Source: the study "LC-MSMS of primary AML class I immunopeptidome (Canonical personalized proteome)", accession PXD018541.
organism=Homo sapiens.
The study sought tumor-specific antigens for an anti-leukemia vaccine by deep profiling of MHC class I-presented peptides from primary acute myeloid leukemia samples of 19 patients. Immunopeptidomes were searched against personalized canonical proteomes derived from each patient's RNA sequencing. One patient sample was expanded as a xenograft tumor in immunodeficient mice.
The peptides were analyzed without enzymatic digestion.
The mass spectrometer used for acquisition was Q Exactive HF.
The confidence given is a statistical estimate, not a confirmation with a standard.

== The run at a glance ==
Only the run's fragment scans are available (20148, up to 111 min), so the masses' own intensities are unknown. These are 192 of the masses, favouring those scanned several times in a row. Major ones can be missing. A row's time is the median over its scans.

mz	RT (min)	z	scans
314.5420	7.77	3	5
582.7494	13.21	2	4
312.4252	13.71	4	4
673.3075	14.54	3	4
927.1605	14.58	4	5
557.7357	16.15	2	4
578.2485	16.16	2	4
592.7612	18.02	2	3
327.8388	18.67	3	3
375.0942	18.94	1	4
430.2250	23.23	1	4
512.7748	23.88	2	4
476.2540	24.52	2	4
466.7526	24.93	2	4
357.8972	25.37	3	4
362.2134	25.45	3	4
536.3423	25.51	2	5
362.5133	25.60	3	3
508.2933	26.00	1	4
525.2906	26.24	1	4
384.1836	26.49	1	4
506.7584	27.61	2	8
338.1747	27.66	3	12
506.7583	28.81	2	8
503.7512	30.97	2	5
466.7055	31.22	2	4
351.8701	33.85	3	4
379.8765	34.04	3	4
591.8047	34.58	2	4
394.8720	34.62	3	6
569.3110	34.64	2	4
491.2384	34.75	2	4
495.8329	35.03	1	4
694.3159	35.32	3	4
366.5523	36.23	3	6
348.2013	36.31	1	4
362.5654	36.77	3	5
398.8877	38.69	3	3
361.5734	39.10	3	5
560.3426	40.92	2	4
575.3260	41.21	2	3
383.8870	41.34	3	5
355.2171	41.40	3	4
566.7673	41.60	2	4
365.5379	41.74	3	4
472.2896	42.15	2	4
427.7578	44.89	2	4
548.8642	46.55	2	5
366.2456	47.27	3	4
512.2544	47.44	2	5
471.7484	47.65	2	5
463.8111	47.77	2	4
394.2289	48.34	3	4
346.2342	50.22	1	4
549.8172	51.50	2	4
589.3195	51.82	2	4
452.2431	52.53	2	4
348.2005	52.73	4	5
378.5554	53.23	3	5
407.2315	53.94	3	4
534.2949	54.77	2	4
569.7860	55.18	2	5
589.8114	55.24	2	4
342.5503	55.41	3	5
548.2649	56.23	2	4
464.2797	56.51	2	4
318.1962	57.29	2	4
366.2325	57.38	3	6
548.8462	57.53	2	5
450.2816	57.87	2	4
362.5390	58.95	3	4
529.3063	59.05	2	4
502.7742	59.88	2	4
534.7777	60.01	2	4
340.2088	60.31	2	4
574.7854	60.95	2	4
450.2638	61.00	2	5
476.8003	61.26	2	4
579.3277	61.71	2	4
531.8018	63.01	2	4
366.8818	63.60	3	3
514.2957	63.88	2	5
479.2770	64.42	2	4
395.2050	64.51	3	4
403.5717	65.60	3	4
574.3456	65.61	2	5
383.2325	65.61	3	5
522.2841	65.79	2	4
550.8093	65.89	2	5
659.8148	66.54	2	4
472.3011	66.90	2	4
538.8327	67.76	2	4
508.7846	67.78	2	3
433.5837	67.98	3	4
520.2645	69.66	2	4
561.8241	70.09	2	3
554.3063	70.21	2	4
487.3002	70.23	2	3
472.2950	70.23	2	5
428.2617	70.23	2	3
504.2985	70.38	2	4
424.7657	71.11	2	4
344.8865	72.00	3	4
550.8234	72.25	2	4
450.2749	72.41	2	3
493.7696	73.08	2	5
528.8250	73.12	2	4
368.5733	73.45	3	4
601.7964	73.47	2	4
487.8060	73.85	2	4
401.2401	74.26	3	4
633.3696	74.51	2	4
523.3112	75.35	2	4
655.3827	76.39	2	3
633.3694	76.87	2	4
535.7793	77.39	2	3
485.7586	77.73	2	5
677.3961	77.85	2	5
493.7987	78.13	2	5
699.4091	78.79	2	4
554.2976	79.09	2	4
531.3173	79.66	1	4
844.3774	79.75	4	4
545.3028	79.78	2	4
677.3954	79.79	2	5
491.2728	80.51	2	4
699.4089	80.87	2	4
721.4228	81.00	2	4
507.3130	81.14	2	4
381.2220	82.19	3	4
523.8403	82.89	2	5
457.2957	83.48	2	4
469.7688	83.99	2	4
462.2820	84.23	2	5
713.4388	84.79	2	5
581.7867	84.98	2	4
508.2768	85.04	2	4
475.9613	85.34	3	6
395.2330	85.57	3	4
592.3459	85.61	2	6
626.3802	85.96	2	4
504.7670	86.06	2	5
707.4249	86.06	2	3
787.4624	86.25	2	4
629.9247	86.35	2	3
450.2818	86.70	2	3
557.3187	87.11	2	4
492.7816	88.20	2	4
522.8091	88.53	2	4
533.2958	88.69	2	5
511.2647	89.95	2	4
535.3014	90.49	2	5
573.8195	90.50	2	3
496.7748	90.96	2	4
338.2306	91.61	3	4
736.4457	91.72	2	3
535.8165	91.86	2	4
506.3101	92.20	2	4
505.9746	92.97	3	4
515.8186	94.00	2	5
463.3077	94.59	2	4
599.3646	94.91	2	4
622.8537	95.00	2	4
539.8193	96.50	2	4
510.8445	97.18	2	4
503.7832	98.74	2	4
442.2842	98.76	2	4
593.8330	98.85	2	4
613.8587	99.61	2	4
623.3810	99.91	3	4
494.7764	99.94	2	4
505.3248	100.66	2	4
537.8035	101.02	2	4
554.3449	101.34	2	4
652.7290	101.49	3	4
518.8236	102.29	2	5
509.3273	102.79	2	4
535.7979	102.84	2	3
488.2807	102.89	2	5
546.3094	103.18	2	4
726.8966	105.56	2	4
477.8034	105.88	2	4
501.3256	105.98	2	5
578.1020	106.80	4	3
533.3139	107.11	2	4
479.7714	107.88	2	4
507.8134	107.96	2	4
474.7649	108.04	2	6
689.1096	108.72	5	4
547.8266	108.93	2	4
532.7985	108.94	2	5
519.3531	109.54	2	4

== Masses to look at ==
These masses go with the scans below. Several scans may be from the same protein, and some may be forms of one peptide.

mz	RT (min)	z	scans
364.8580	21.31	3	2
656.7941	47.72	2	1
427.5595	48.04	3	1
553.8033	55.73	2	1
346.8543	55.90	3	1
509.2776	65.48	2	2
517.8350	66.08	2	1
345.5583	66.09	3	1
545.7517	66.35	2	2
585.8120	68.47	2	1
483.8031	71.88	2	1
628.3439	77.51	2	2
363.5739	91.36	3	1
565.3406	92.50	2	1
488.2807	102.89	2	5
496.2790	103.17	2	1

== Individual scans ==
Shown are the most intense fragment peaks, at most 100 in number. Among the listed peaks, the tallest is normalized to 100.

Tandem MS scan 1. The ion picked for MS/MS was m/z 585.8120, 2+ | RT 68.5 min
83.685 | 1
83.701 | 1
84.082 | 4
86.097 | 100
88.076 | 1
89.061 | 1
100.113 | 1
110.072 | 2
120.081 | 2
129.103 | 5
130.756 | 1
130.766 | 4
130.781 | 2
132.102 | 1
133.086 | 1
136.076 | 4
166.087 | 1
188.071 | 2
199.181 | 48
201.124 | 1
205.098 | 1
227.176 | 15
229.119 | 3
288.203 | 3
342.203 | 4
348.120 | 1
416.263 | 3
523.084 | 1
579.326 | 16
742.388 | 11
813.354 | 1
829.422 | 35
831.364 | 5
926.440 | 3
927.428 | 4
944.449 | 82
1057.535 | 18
Rank 1: ILDSYYQRL (almost certain)
Protein: Integrin alpha-IIb (ITGA2B, P08514)
Peak identities:
86.097,immonium L/I
944.449,y7
199.181,a2
829.422,y6
1057.535,y8
579.326,y4
227.176,b2
742.388,y5
927.428,y7-NH3
136.076,immonium Y
342.203,b3
416.263,y3
926.440,y7-H2O
229.119,int LD
288.203,y2
201.124,int LD-CO
132.102,y1

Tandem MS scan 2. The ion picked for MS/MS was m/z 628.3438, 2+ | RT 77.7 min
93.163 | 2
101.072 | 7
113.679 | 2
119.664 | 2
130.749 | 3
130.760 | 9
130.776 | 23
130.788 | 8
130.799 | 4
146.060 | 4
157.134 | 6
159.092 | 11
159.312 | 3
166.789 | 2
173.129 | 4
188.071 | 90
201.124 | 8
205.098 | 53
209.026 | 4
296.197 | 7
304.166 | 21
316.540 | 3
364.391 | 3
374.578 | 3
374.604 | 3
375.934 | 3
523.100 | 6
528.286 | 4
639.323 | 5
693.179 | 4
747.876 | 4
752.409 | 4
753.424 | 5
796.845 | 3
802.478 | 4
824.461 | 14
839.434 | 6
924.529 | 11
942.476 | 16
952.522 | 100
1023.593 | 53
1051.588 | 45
Rank 1: LSLPRGEAQVW (almost certain)
Protein: Integrin alpha-IIb (ITGA2B, P08514)
Peak identities:
952.522,b9
1023.593,a10
205.098,y1
1051.588,b10
304.166,y2
942.476,y8
824.461,b8
159.092,immonium W
924.529,a9
201.124,b2
296.197,b3-H2O
101.072,immonium Q
639.323,int PRGEAQ
753.424,b7
528.286,y9^2+
173.129,a2

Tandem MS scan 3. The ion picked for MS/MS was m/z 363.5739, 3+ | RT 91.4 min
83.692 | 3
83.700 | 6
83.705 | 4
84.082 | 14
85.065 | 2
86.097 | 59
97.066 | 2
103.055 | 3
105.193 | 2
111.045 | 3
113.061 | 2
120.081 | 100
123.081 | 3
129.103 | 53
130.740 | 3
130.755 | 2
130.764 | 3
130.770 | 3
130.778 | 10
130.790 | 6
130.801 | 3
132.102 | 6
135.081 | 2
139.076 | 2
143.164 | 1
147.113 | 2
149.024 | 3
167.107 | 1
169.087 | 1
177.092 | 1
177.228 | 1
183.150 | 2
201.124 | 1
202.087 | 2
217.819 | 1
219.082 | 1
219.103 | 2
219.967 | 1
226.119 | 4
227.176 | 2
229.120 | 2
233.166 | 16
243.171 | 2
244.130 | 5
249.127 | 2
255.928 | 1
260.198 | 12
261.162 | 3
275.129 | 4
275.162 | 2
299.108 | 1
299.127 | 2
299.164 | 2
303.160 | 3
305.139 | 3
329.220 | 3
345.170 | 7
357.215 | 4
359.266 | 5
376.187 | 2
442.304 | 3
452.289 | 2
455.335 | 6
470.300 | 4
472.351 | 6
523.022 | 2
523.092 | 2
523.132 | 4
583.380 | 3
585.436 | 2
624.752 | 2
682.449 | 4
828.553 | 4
Rank 1: FLDKILVKL (almost certain)
Protein: 1-phosphatidylinositol 4,5-bisphosphate phosphodiesterase beta-2 (PLCB2, Q00722)
Peak identities:
120.081,immonium F
86.097,immonium L/I
233.166,a2
84.082,immonium K-NH3
260.198,y2
132.102,y1
472.351,y4
244.130,b4-NH3^2+
359.266,y3
357.215,b6-NH3^2+
828.553,y7
470.300,int LDKI
261.162,b2
243.171,y2-NH3
376.187,b3
585.436,y5
229.120,int LD
227.176,int IL
201.124,int LD-CO

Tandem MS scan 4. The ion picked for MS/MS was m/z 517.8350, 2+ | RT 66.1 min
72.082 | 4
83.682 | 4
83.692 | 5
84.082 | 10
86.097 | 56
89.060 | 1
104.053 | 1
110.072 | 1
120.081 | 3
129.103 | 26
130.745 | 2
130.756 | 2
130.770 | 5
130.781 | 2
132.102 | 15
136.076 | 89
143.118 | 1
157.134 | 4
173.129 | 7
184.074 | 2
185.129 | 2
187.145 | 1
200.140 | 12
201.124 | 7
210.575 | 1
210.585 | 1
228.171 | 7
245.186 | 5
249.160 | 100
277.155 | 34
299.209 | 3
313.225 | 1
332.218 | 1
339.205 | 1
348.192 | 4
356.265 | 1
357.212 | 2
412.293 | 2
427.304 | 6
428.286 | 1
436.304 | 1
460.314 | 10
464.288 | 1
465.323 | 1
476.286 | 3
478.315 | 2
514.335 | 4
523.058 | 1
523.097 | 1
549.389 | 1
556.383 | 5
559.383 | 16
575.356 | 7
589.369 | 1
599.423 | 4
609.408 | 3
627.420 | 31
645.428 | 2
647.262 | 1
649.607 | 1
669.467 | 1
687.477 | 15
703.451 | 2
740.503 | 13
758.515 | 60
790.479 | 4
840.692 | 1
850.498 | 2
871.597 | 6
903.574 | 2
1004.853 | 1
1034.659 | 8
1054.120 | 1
Rank 1: YLAKVKSLL (almost certain)
Protein: DNA (cytosine-5)-methyltransferase 1 (DNMT1, P26358)
Peak identities:
249.160,a2
136.076,immonium Y
758.515,y7
86.097,immonium L/I
277.155,b2
559.383,y5
132.102,y1
687.477,y6
740.503,y7-H2O
200.140,int AK
460.314,y4
84.082,immonium K-NH3
1034.659,precursor
173.129,int SL-CO
575.356,b5
228.171,int KV
201.124,int SL
871.597,y8
427.304,int AKVK
245.186,y2
790.479,b7
157.134,int LA-CO
72.082,immonium V
348.192,b3
476.286,b4
299.209,int AKV
185.129,int LA
703.451,b6
412.293,int LAKV
903.574,b8
669.467,y6-H2O
428.286,int VKSL
332.218,y3
356.265,int KVK
436.304,y8^2+
313.225,int LAK

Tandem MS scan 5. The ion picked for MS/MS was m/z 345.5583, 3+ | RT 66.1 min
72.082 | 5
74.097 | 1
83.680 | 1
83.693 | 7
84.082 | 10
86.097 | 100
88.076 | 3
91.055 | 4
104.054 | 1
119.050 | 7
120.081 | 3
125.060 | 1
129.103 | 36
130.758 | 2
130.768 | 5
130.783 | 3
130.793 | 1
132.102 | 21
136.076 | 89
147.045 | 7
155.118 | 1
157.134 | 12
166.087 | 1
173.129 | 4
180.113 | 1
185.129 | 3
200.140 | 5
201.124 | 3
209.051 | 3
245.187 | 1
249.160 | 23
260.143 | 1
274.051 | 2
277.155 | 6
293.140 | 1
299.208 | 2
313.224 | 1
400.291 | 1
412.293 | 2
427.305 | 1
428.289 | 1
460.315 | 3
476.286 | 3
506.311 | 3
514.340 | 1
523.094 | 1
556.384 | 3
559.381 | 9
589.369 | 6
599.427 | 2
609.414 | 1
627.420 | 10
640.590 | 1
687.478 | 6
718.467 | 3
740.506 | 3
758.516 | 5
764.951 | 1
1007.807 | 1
Same neutral mass as scan 4, in a different charge state and at about the same time. Shared peaks include that scan's b2, b4, y1, y2, y4, y5, y6 and y7.
Rank 1: YLAKVKSLL (almost certain)
Protein: DNA (cytosine-5)-methyltransferase 1 (DNMT1, P26358)
Peak identities:
86.097,immonium L/I
136.076,immonium Y
249.160,a2
132.102,y1
157.134,int LA-CO
84.082,immonium K-NH3
559.381,y5
687.478,y6
277.155,b2
72.082,immonium V
200.140,int AK
758.516,y7
173.129,int SL-CO
185.129,int LA
460.315,y4
476.286,b4
740.506,y7-H2O
201.124,int SL
412.293,int LAKV
299.208,int AKV
427.305,int AKVK
313.224,int LAK
428.289,int VKSL
245.187,y2

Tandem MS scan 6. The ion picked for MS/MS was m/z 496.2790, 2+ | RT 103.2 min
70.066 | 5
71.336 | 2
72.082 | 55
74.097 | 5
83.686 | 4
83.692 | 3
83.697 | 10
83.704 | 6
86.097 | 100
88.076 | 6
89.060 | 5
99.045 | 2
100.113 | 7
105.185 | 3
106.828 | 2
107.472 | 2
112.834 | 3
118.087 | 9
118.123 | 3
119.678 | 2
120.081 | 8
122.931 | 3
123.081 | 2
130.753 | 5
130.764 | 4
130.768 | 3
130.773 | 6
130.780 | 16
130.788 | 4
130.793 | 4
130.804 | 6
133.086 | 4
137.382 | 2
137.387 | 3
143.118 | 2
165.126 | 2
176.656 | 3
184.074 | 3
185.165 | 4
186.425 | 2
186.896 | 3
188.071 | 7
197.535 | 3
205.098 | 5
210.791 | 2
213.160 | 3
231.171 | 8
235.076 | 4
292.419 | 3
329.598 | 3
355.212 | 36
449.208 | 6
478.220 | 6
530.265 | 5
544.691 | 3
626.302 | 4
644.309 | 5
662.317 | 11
Rank 1: SM[Oxidation]TLVNVLV (highly likely)
Protein: Armadillo repeat-containing protein 8 (ARMC8, Q8IUR7)
Peak identities:
86.097,immonium L/I
72.082,immonium V
662.317,b6
118.087,y1
231.171,y2
449.208,b4
644.309,b6-H2O
530.265,b5-H2O
235.076,b2
213.160,y2-H2O

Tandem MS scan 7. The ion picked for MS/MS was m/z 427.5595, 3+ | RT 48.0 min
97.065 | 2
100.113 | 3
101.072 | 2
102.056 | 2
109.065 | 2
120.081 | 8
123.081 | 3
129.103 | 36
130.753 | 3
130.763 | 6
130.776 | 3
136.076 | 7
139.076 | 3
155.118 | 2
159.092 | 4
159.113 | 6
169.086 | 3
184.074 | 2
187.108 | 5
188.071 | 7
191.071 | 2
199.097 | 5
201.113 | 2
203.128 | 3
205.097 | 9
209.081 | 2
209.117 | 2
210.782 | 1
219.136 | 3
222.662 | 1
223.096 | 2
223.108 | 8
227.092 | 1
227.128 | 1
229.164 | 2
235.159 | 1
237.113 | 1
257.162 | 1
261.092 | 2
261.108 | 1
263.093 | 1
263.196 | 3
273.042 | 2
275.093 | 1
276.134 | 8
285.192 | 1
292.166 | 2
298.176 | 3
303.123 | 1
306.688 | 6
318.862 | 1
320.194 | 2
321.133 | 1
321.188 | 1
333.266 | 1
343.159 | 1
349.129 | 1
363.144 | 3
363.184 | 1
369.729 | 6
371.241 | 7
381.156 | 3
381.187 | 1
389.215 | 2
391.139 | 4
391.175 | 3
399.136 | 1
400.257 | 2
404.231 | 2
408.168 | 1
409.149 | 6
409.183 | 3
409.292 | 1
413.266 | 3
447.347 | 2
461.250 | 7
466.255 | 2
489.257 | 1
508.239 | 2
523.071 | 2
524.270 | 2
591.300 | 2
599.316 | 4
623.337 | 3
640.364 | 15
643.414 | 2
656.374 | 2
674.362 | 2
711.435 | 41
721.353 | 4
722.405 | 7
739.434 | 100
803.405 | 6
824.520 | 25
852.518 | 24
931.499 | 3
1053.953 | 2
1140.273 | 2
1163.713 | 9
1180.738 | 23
Rank 1: VSYKENVGKAW (highly likely)
Protein: 1-phosphatidylinositol 4,5-bisphosphate phosphodiesterase beta-2 (PLCB2, Q00722)
Peak identities:
205.097,y1
276.134,y2
136.076,immonium Y
461.250,y4
159.113,a2
803.405,y7
187.108,b2
159.092,immonium W
721.353,b6
931.499,y8
102.056,immonium E
466.255,y8^2+
591.300,y10^2+
674.362,y6
404.231,y3

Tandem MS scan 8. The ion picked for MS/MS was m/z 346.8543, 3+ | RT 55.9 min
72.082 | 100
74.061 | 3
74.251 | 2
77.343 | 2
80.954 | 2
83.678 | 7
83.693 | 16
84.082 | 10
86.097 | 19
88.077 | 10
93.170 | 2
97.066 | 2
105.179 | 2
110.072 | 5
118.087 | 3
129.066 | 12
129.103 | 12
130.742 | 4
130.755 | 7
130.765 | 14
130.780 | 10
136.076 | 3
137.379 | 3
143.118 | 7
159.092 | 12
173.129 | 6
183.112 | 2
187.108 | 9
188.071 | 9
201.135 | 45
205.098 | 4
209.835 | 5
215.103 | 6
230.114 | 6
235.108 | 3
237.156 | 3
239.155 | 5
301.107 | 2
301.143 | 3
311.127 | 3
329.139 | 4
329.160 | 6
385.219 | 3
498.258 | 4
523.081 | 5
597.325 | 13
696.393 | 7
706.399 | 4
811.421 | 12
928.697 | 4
Rank 1: GAVDVVRHW (almost certain)
Protein: Membrane-associated phosphatidylinositol transfer protein 1 (PITPNM1, O00562) (or a close relative)
Peak identities:
72.082,immonium V
597.325,y4
811.421,y6
159.092,immonium W
129.066,b2
696.393,y5
110.072,immonium H
205.098,y1
498.258,y3

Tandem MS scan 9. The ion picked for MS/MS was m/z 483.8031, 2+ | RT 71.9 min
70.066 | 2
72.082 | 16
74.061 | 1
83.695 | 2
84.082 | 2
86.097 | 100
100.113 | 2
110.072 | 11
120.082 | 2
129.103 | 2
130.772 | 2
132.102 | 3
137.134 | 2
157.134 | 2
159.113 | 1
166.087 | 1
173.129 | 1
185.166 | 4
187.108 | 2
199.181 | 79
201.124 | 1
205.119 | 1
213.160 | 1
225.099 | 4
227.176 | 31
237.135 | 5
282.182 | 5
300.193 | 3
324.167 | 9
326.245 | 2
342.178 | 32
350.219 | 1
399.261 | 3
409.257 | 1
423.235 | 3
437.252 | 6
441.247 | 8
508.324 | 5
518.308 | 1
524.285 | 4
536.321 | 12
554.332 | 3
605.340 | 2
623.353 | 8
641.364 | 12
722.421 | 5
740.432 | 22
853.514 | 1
Rank 1: IIVSIVHSV (almost certain)
Protein: Putative lipid scramblase CLPTM1 (CLPTM1, O96005)
Peak identities:
86.097,immonium L/I
199.181,a2
342.178,y3
227.176,b2
740.432,y7
72.082,immonium V
641.364,y6
536.321,y5-H2O
110.072,immonium H
324.167,y3-H2O
441.247,y4
623.353,y6-H2O
437.252,int SIVH
237.135,int VH
722.421,y7-H2O
282.182,int IVS-H2O
225.099,int HS
185.166,int IV-CO
554.332,y5
300.193,int IVS
423.235,y4-H2O
399.261,int VSIV
187.108,y2-H2O
326.245,b3
213.160,int IV
350.219,int IVH
205.119,y2
201.124,int SI
853.514,y8
173.129,int SI-CO

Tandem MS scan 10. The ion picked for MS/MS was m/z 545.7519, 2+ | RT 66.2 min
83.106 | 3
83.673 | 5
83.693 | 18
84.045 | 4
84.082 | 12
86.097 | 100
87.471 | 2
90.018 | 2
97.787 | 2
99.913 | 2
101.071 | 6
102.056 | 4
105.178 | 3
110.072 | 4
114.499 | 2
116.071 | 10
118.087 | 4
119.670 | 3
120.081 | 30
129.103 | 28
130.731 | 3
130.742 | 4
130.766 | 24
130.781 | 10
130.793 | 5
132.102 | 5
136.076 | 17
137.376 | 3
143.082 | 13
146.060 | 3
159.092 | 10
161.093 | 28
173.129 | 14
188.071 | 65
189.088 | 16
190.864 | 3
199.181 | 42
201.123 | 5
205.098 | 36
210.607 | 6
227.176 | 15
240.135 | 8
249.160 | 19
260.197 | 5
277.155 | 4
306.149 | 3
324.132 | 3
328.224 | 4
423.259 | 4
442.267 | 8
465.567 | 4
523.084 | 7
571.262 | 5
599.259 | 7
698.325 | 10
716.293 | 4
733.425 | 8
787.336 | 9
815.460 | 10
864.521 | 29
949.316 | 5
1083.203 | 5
Rank 1: TSFQDHAVW (more likely than not)
Protein: Armadillo repeat-containing protein 8 (ARMC8, Q8IUR7), if the peptide is right
Peak identities:
205.098,y1
120.081,immonium F
161.093,a2
189.088,b2
159.092,immonium W
787.336,b7
101.071,immonium Q
84.045,immonium Q-NH3
716.293,b6
110.072,immonium H

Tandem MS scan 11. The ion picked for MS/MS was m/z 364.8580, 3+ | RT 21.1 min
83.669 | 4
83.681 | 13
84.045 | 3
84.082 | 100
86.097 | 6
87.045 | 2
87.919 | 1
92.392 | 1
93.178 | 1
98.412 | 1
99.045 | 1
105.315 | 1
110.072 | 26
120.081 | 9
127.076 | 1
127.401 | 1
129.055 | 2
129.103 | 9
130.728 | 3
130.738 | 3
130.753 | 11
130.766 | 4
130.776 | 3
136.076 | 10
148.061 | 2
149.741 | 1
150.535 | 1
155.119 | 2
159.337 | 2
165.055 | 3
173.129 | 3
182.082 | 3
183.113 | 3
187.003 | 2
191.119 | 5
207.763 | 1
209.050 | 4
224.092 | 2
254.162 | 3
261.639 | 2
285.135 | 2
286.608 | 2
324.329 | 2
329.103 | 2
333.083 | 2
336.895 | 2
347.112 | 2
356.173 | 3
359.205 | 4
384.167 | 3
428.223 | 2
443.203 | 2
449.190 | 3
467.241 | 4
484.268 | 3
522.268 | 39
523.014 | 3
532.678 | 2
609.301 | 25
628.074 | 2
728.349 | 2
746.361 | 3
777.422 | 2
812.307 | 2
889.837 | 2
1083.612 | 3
Rank 1: KAFHSPRSY (almost certain)
Protein: Zinc finger protein 440 (ZNF440, Q8IYI8)
Peak identities:
84.082,immonium K-NH3
522.268,y4
110.072,immonium H
609.301,y5
136.076,immonium Y
120.081,immonium F
467.241,b4-NH3
746.361,y6
356.173,int AFH
484.268,b4
183.113,b2-NH3
182.082,y1
728.349,y6-H2O
443.203,int AFHS
428.223,int SPRS
261.639,y4^2+

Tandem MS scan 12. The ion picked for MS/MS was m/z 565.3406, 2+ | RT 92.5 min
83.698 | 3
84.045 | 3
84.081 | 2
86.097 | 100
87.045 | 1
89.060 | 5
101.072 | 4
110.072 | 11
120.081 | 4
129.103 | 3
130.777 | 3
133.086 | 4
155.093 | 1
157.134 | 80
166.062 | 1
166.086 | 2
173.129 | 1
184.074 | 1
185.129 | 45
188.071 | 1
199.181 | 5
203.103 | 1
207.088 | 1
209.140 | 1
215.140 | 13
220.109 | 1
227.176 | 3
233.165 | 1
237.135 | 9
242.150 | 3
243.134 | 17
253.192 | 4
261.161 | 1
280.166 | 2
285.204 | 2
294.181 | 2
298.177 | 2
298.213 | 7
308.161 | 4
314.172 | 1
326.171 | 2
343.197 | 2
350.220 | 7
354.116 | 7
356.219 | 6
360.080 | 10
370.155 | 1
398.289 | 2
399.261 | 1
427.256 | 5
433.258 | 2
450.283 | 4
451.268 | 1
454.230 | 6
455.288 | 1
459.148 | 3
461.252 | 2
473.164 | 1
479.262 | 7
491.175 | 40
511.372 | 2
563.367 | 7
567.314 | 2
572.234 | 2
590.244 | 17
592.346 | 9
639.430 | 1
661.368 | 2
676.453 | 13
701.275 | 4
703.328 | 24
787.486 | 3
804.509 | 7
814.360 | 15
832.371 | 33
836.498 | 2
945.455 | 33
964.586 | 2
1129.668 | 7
Rank 1: [Gln->pyro-Glu]-QTIQLLRKF (almost certain)
Protein: DEP domain-containing protein 1A (DEPDC1, Q5TB30)
Peak identities:
86.097,immonium L/I
676.453,y5
804.509,y6
563.367,y4
1129.668,precursor
454.230,b4
101.072,immonium Q
120.081,immonium F
450.283,y3
308.161,b3-H2O
787.486,y6-NH3
84.045,a1
398.289,int LRK
343.197,int TIQ
166.086,y1
326.171,b3
298.177,a3
836.498,b7
567.314,b5
964.586,b8
294.181,y2
433.258,y3-NH3
84.081,immonium K-NH3
511.372,int LLRK

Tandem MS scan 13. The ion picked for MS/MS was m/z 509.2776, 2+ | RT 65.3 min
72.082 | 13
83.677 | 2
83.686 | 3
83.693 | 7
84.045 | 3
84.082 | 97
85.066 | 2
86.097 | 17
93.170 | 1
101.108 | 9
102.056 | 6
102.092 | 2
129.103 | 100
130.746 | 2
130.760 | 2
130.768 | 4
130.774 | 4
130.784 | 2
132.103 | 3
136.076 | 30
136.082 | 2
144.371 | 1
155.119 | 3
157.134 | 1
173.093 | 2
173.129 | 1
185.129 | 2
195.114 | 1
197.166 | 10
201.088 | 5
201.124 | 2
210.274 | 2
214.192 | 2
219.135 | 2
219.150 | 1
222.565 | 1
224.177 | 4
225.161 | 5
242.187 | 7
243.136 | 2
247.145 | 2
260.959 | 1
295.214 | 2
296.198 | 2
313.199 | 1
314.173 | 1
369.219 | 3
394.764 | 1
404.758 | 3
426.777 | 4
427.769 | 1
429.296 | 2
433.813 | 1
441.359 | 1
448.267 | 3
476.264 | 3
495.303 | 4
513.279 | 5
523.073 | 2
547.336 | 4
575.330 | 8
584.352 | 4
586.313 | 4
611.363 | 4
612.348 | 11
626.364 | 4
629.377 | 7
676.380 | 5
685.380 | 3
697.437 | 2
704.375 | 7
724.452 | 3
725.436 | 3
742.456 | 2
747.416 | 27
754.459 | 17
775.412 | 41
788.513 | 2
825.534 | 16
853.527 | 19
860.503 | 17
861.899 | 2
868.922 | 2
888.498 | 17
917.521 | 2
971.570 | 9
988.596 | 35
Rank 1: ELAEVKDTL (almost certain)
Protein: EMILIN-2 (EMILIN2, Q9BXX0)
Peak identities:
775.412,y7
888.498,y8
86.097,immonium L/I
72.082,immonium V
575.330,y5
704.375,y6
102.056,a1
476.264,y4
132.103,y1
243.136,b2
314.173,b3

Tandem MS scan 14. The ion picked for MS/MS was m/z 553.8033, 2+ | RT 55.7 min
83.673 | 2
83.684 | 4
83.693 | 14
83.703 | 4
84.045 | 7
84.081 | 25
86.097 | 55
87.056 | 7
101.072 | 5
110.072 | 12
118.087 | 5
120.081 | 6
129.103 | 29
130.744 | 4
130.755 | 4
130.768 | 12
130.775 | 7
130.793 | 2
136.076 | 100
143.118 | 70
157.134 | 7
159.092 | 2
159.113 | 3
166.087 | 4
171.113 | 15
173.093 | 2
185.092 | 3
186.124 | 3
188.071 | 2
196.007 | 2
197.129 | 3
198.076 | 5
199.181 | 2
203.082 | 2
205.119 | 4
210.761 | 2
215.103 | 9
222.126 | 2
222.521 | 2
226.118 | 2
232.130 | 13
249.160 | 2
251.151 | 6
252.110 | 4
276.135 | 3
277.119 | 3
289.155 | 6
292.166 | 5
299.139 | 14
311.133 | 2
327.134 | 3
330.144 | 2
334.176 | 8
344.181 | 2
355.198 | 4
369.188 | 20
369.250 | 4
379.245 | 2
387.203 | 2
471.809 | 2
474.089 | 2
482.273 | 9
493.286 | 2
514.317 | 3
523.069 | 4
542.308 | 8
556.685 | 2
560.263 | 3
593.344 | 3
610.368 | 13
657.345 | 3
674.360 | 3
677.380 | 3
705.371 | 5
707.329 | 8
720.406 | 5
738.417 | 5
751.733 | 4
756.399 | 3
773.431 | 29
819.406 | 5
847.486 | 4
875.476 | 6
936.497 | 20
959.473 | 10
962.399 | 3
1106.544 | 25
Rank 1: GLYYKLHNV (almost certain)
Protein: Endothelial transcription factor GATA-2 (GATA2, P23769)
Peak identities:
136.076,immonium Y
143.118,a2
86.097,immonium L/I
773.431,y6
84.081,immonium K-NH3
936.497,y7
369.188,y3
171.113,b2
299.139,int YY-CO
232.130,y2
610.368,y5
110.072,immonium H
215.103,y2-NH3
482.273,y4
334.176,b3
542.308,int YKLH
87.056,immonium N
251.151,int LH
875.476,b7
118.087,y1
738.417,b6
292.166,int YK
720.406,b6-H2O
847.486,a7
252.110,int HN
593.344,y5-NH3
756.399,y6-NH3
327.134,int YY
493.286,int KLHN
379.245,int KLH

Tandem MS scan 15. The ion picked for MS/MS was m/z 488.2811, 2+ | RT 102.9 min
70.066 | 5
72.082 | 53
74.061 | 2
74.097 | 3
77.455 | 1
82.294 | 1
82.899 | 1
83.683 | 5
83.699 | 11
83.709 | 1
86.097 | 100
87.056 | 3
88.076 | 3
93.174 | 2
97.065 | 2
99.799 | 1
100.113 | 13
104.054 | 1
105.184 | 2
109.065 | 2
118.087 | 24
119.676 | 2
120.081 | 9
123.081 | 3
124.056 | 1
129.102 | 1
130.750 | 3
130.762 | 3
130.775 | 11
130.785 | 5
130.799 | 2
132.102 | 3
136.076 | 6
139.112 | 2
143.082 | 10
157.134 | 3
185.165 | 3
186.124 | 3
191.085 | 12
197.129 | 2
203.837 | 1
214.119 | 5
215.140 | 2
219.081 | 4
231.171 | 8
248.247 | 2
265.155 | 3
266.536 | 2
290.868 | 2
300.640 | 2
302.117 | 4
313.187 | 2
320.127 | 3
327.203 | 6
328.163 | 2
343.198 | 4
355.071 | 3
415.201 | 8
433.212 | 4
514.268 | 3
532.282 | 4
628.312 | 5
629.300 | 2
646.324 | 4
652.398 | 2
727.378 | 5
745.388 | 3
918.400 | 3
Compared with scan 6, the neutral mass is about 16.00 Da lighter. The peaks in common include that scan's y1 and y2. Moved by the same mass: that scan's b2 to 219.081, b4 to 433.212, b6 to 646.324.
Rank 1: SMTLVNVLV (almost certain)
Protein: Armadillo repeat-containing protein 8 (ARMC8, Q8IUR7)
Peak identities:
86.097,immonium L/I
72.082,immonium V
118.087,y1
191.085,a2
415.201,b4-H2O
231.171,y2
327.203,int LVN
214.119,int VN
628.312,b6-H2O
727.378,b7-H2O
646.324,b6
433.212,b4
302.117,b3-H2O
219.081,b2
532.282,b5
320.127,b3
745.388,b7
186.124,int VN-CO
87.056,immonium N
514.268,b5-H2O
197.129,int TL-H2O
629.300,b6-NH3
313.187,int VNV
74.061,immonium T
215.140,int TL
104.054,immonium M

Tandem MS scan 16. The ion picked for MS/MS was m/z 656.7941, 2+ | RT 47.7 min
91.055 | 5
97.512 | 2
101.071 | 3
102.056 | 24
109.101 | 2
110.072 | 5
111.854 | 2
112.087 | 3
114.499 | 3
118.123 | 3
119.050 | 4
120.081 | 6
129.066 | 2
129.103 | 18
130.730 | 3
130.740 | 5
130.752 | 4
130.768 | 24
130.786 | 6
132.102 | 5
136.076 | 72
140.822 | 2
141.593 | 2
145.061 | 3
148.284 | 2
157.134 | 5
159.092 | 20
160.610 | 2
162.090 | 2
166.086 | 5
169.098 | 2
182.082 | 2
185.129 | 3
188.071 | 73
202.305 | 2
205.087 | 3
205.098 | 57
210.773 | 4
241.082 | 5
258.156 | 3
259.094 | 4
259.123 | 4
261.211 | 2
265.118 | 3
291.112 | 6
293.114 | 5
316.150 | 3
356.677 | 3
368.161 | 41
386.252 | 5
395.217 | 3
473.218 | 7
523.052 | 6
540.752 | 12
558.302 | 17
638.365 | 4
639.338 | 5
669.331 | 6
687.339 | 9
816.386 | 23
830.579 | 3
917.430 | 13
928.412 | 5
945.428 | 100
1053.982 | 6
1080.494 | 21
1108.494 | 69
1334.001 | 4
Rank 1: RTKGDEEEYW (almost certain)
Protein: Spermatogenesis-defective protein 39 homolog (VIPAS39, Q9H9C1)
Peak identities:
945.428,b8
136.076,immonium Y
1108.494,b9
205.098,y1
368.161,y2
102.056,immonium E
816.386,b7
1080.494,a9
159.092,immonium W
558.302,b5
917.430,a8
687.339,b6
473.218,b8^2+
669.331,b6-H2O
241.082,int EE-H2O
293.114,int EY
386.252,b3
259.094,int EE
258.156,b2
112.087,immonium R-NH3
265.118,int EY-CO

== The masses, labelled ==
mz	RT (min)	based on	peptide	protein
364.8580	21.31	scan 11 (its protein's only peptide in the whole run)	KAFHSPRSY	ZNF440 (rests on one peptide)
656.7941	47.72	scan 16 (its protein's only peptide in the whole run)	RTKGDEEEYW	VIPAS39 (rests on one peptide)
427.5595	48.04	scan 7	VSYKENVGKAW	PLCB2
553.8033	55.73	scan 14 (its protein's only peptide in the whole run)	GLYYKLHNV	GATA2 (rests on one peptide)
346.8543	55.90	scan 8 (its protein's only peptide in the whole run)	GAVDVVRHW	PITPNM1 (or a close relative) (rests on one peptide)
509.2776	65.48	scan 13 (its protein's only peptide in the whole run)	ELAEVKDTL	EMILIN2 (rests on one peptide)
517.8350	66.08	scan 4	YLAKVKSLL	DNMT1
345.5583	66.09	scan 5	YLAKVKSLL	DNMT1
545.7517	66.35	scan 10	TSFQDHAVW (uncertain)	ARMC8, if the peptide is right
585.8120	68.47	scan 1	ILDSYYQRL	ITGA2B
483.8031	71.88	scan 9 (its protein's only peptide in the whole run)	IIVSIVHSV	CLPTM1 (rests on one peptide)
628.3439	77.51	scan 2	LSLPRGEAQVW	ITGA2B
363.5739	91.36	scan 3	FLDKILVKL	PLCB2
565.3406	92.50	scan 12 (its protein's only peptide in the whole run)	[Gln->pyro-Glu]-QTIQLLRKF	DEPDC1 (rests on one peptide)
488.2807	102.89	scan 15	SMTLVNVLV	ARMC8
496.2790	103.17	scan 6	SM[Oxidation]TLVNVLV	ARMC8

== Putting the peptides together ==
- Scans 1 and 2: 2 peptides of Integrin alpha-IIb (ITGA2B, P08514). These scans cover residues 300-308 and 973-983 of its 1039 residues.
- Scans 3 and 7: 2 peptides of 1-phosphatidylinositol 4,5-bisphosphate phosphodiesterase beta-2 (PLCB2, Q00722). These scans cover residues 116-126 and 147-155 of its 1185 residues.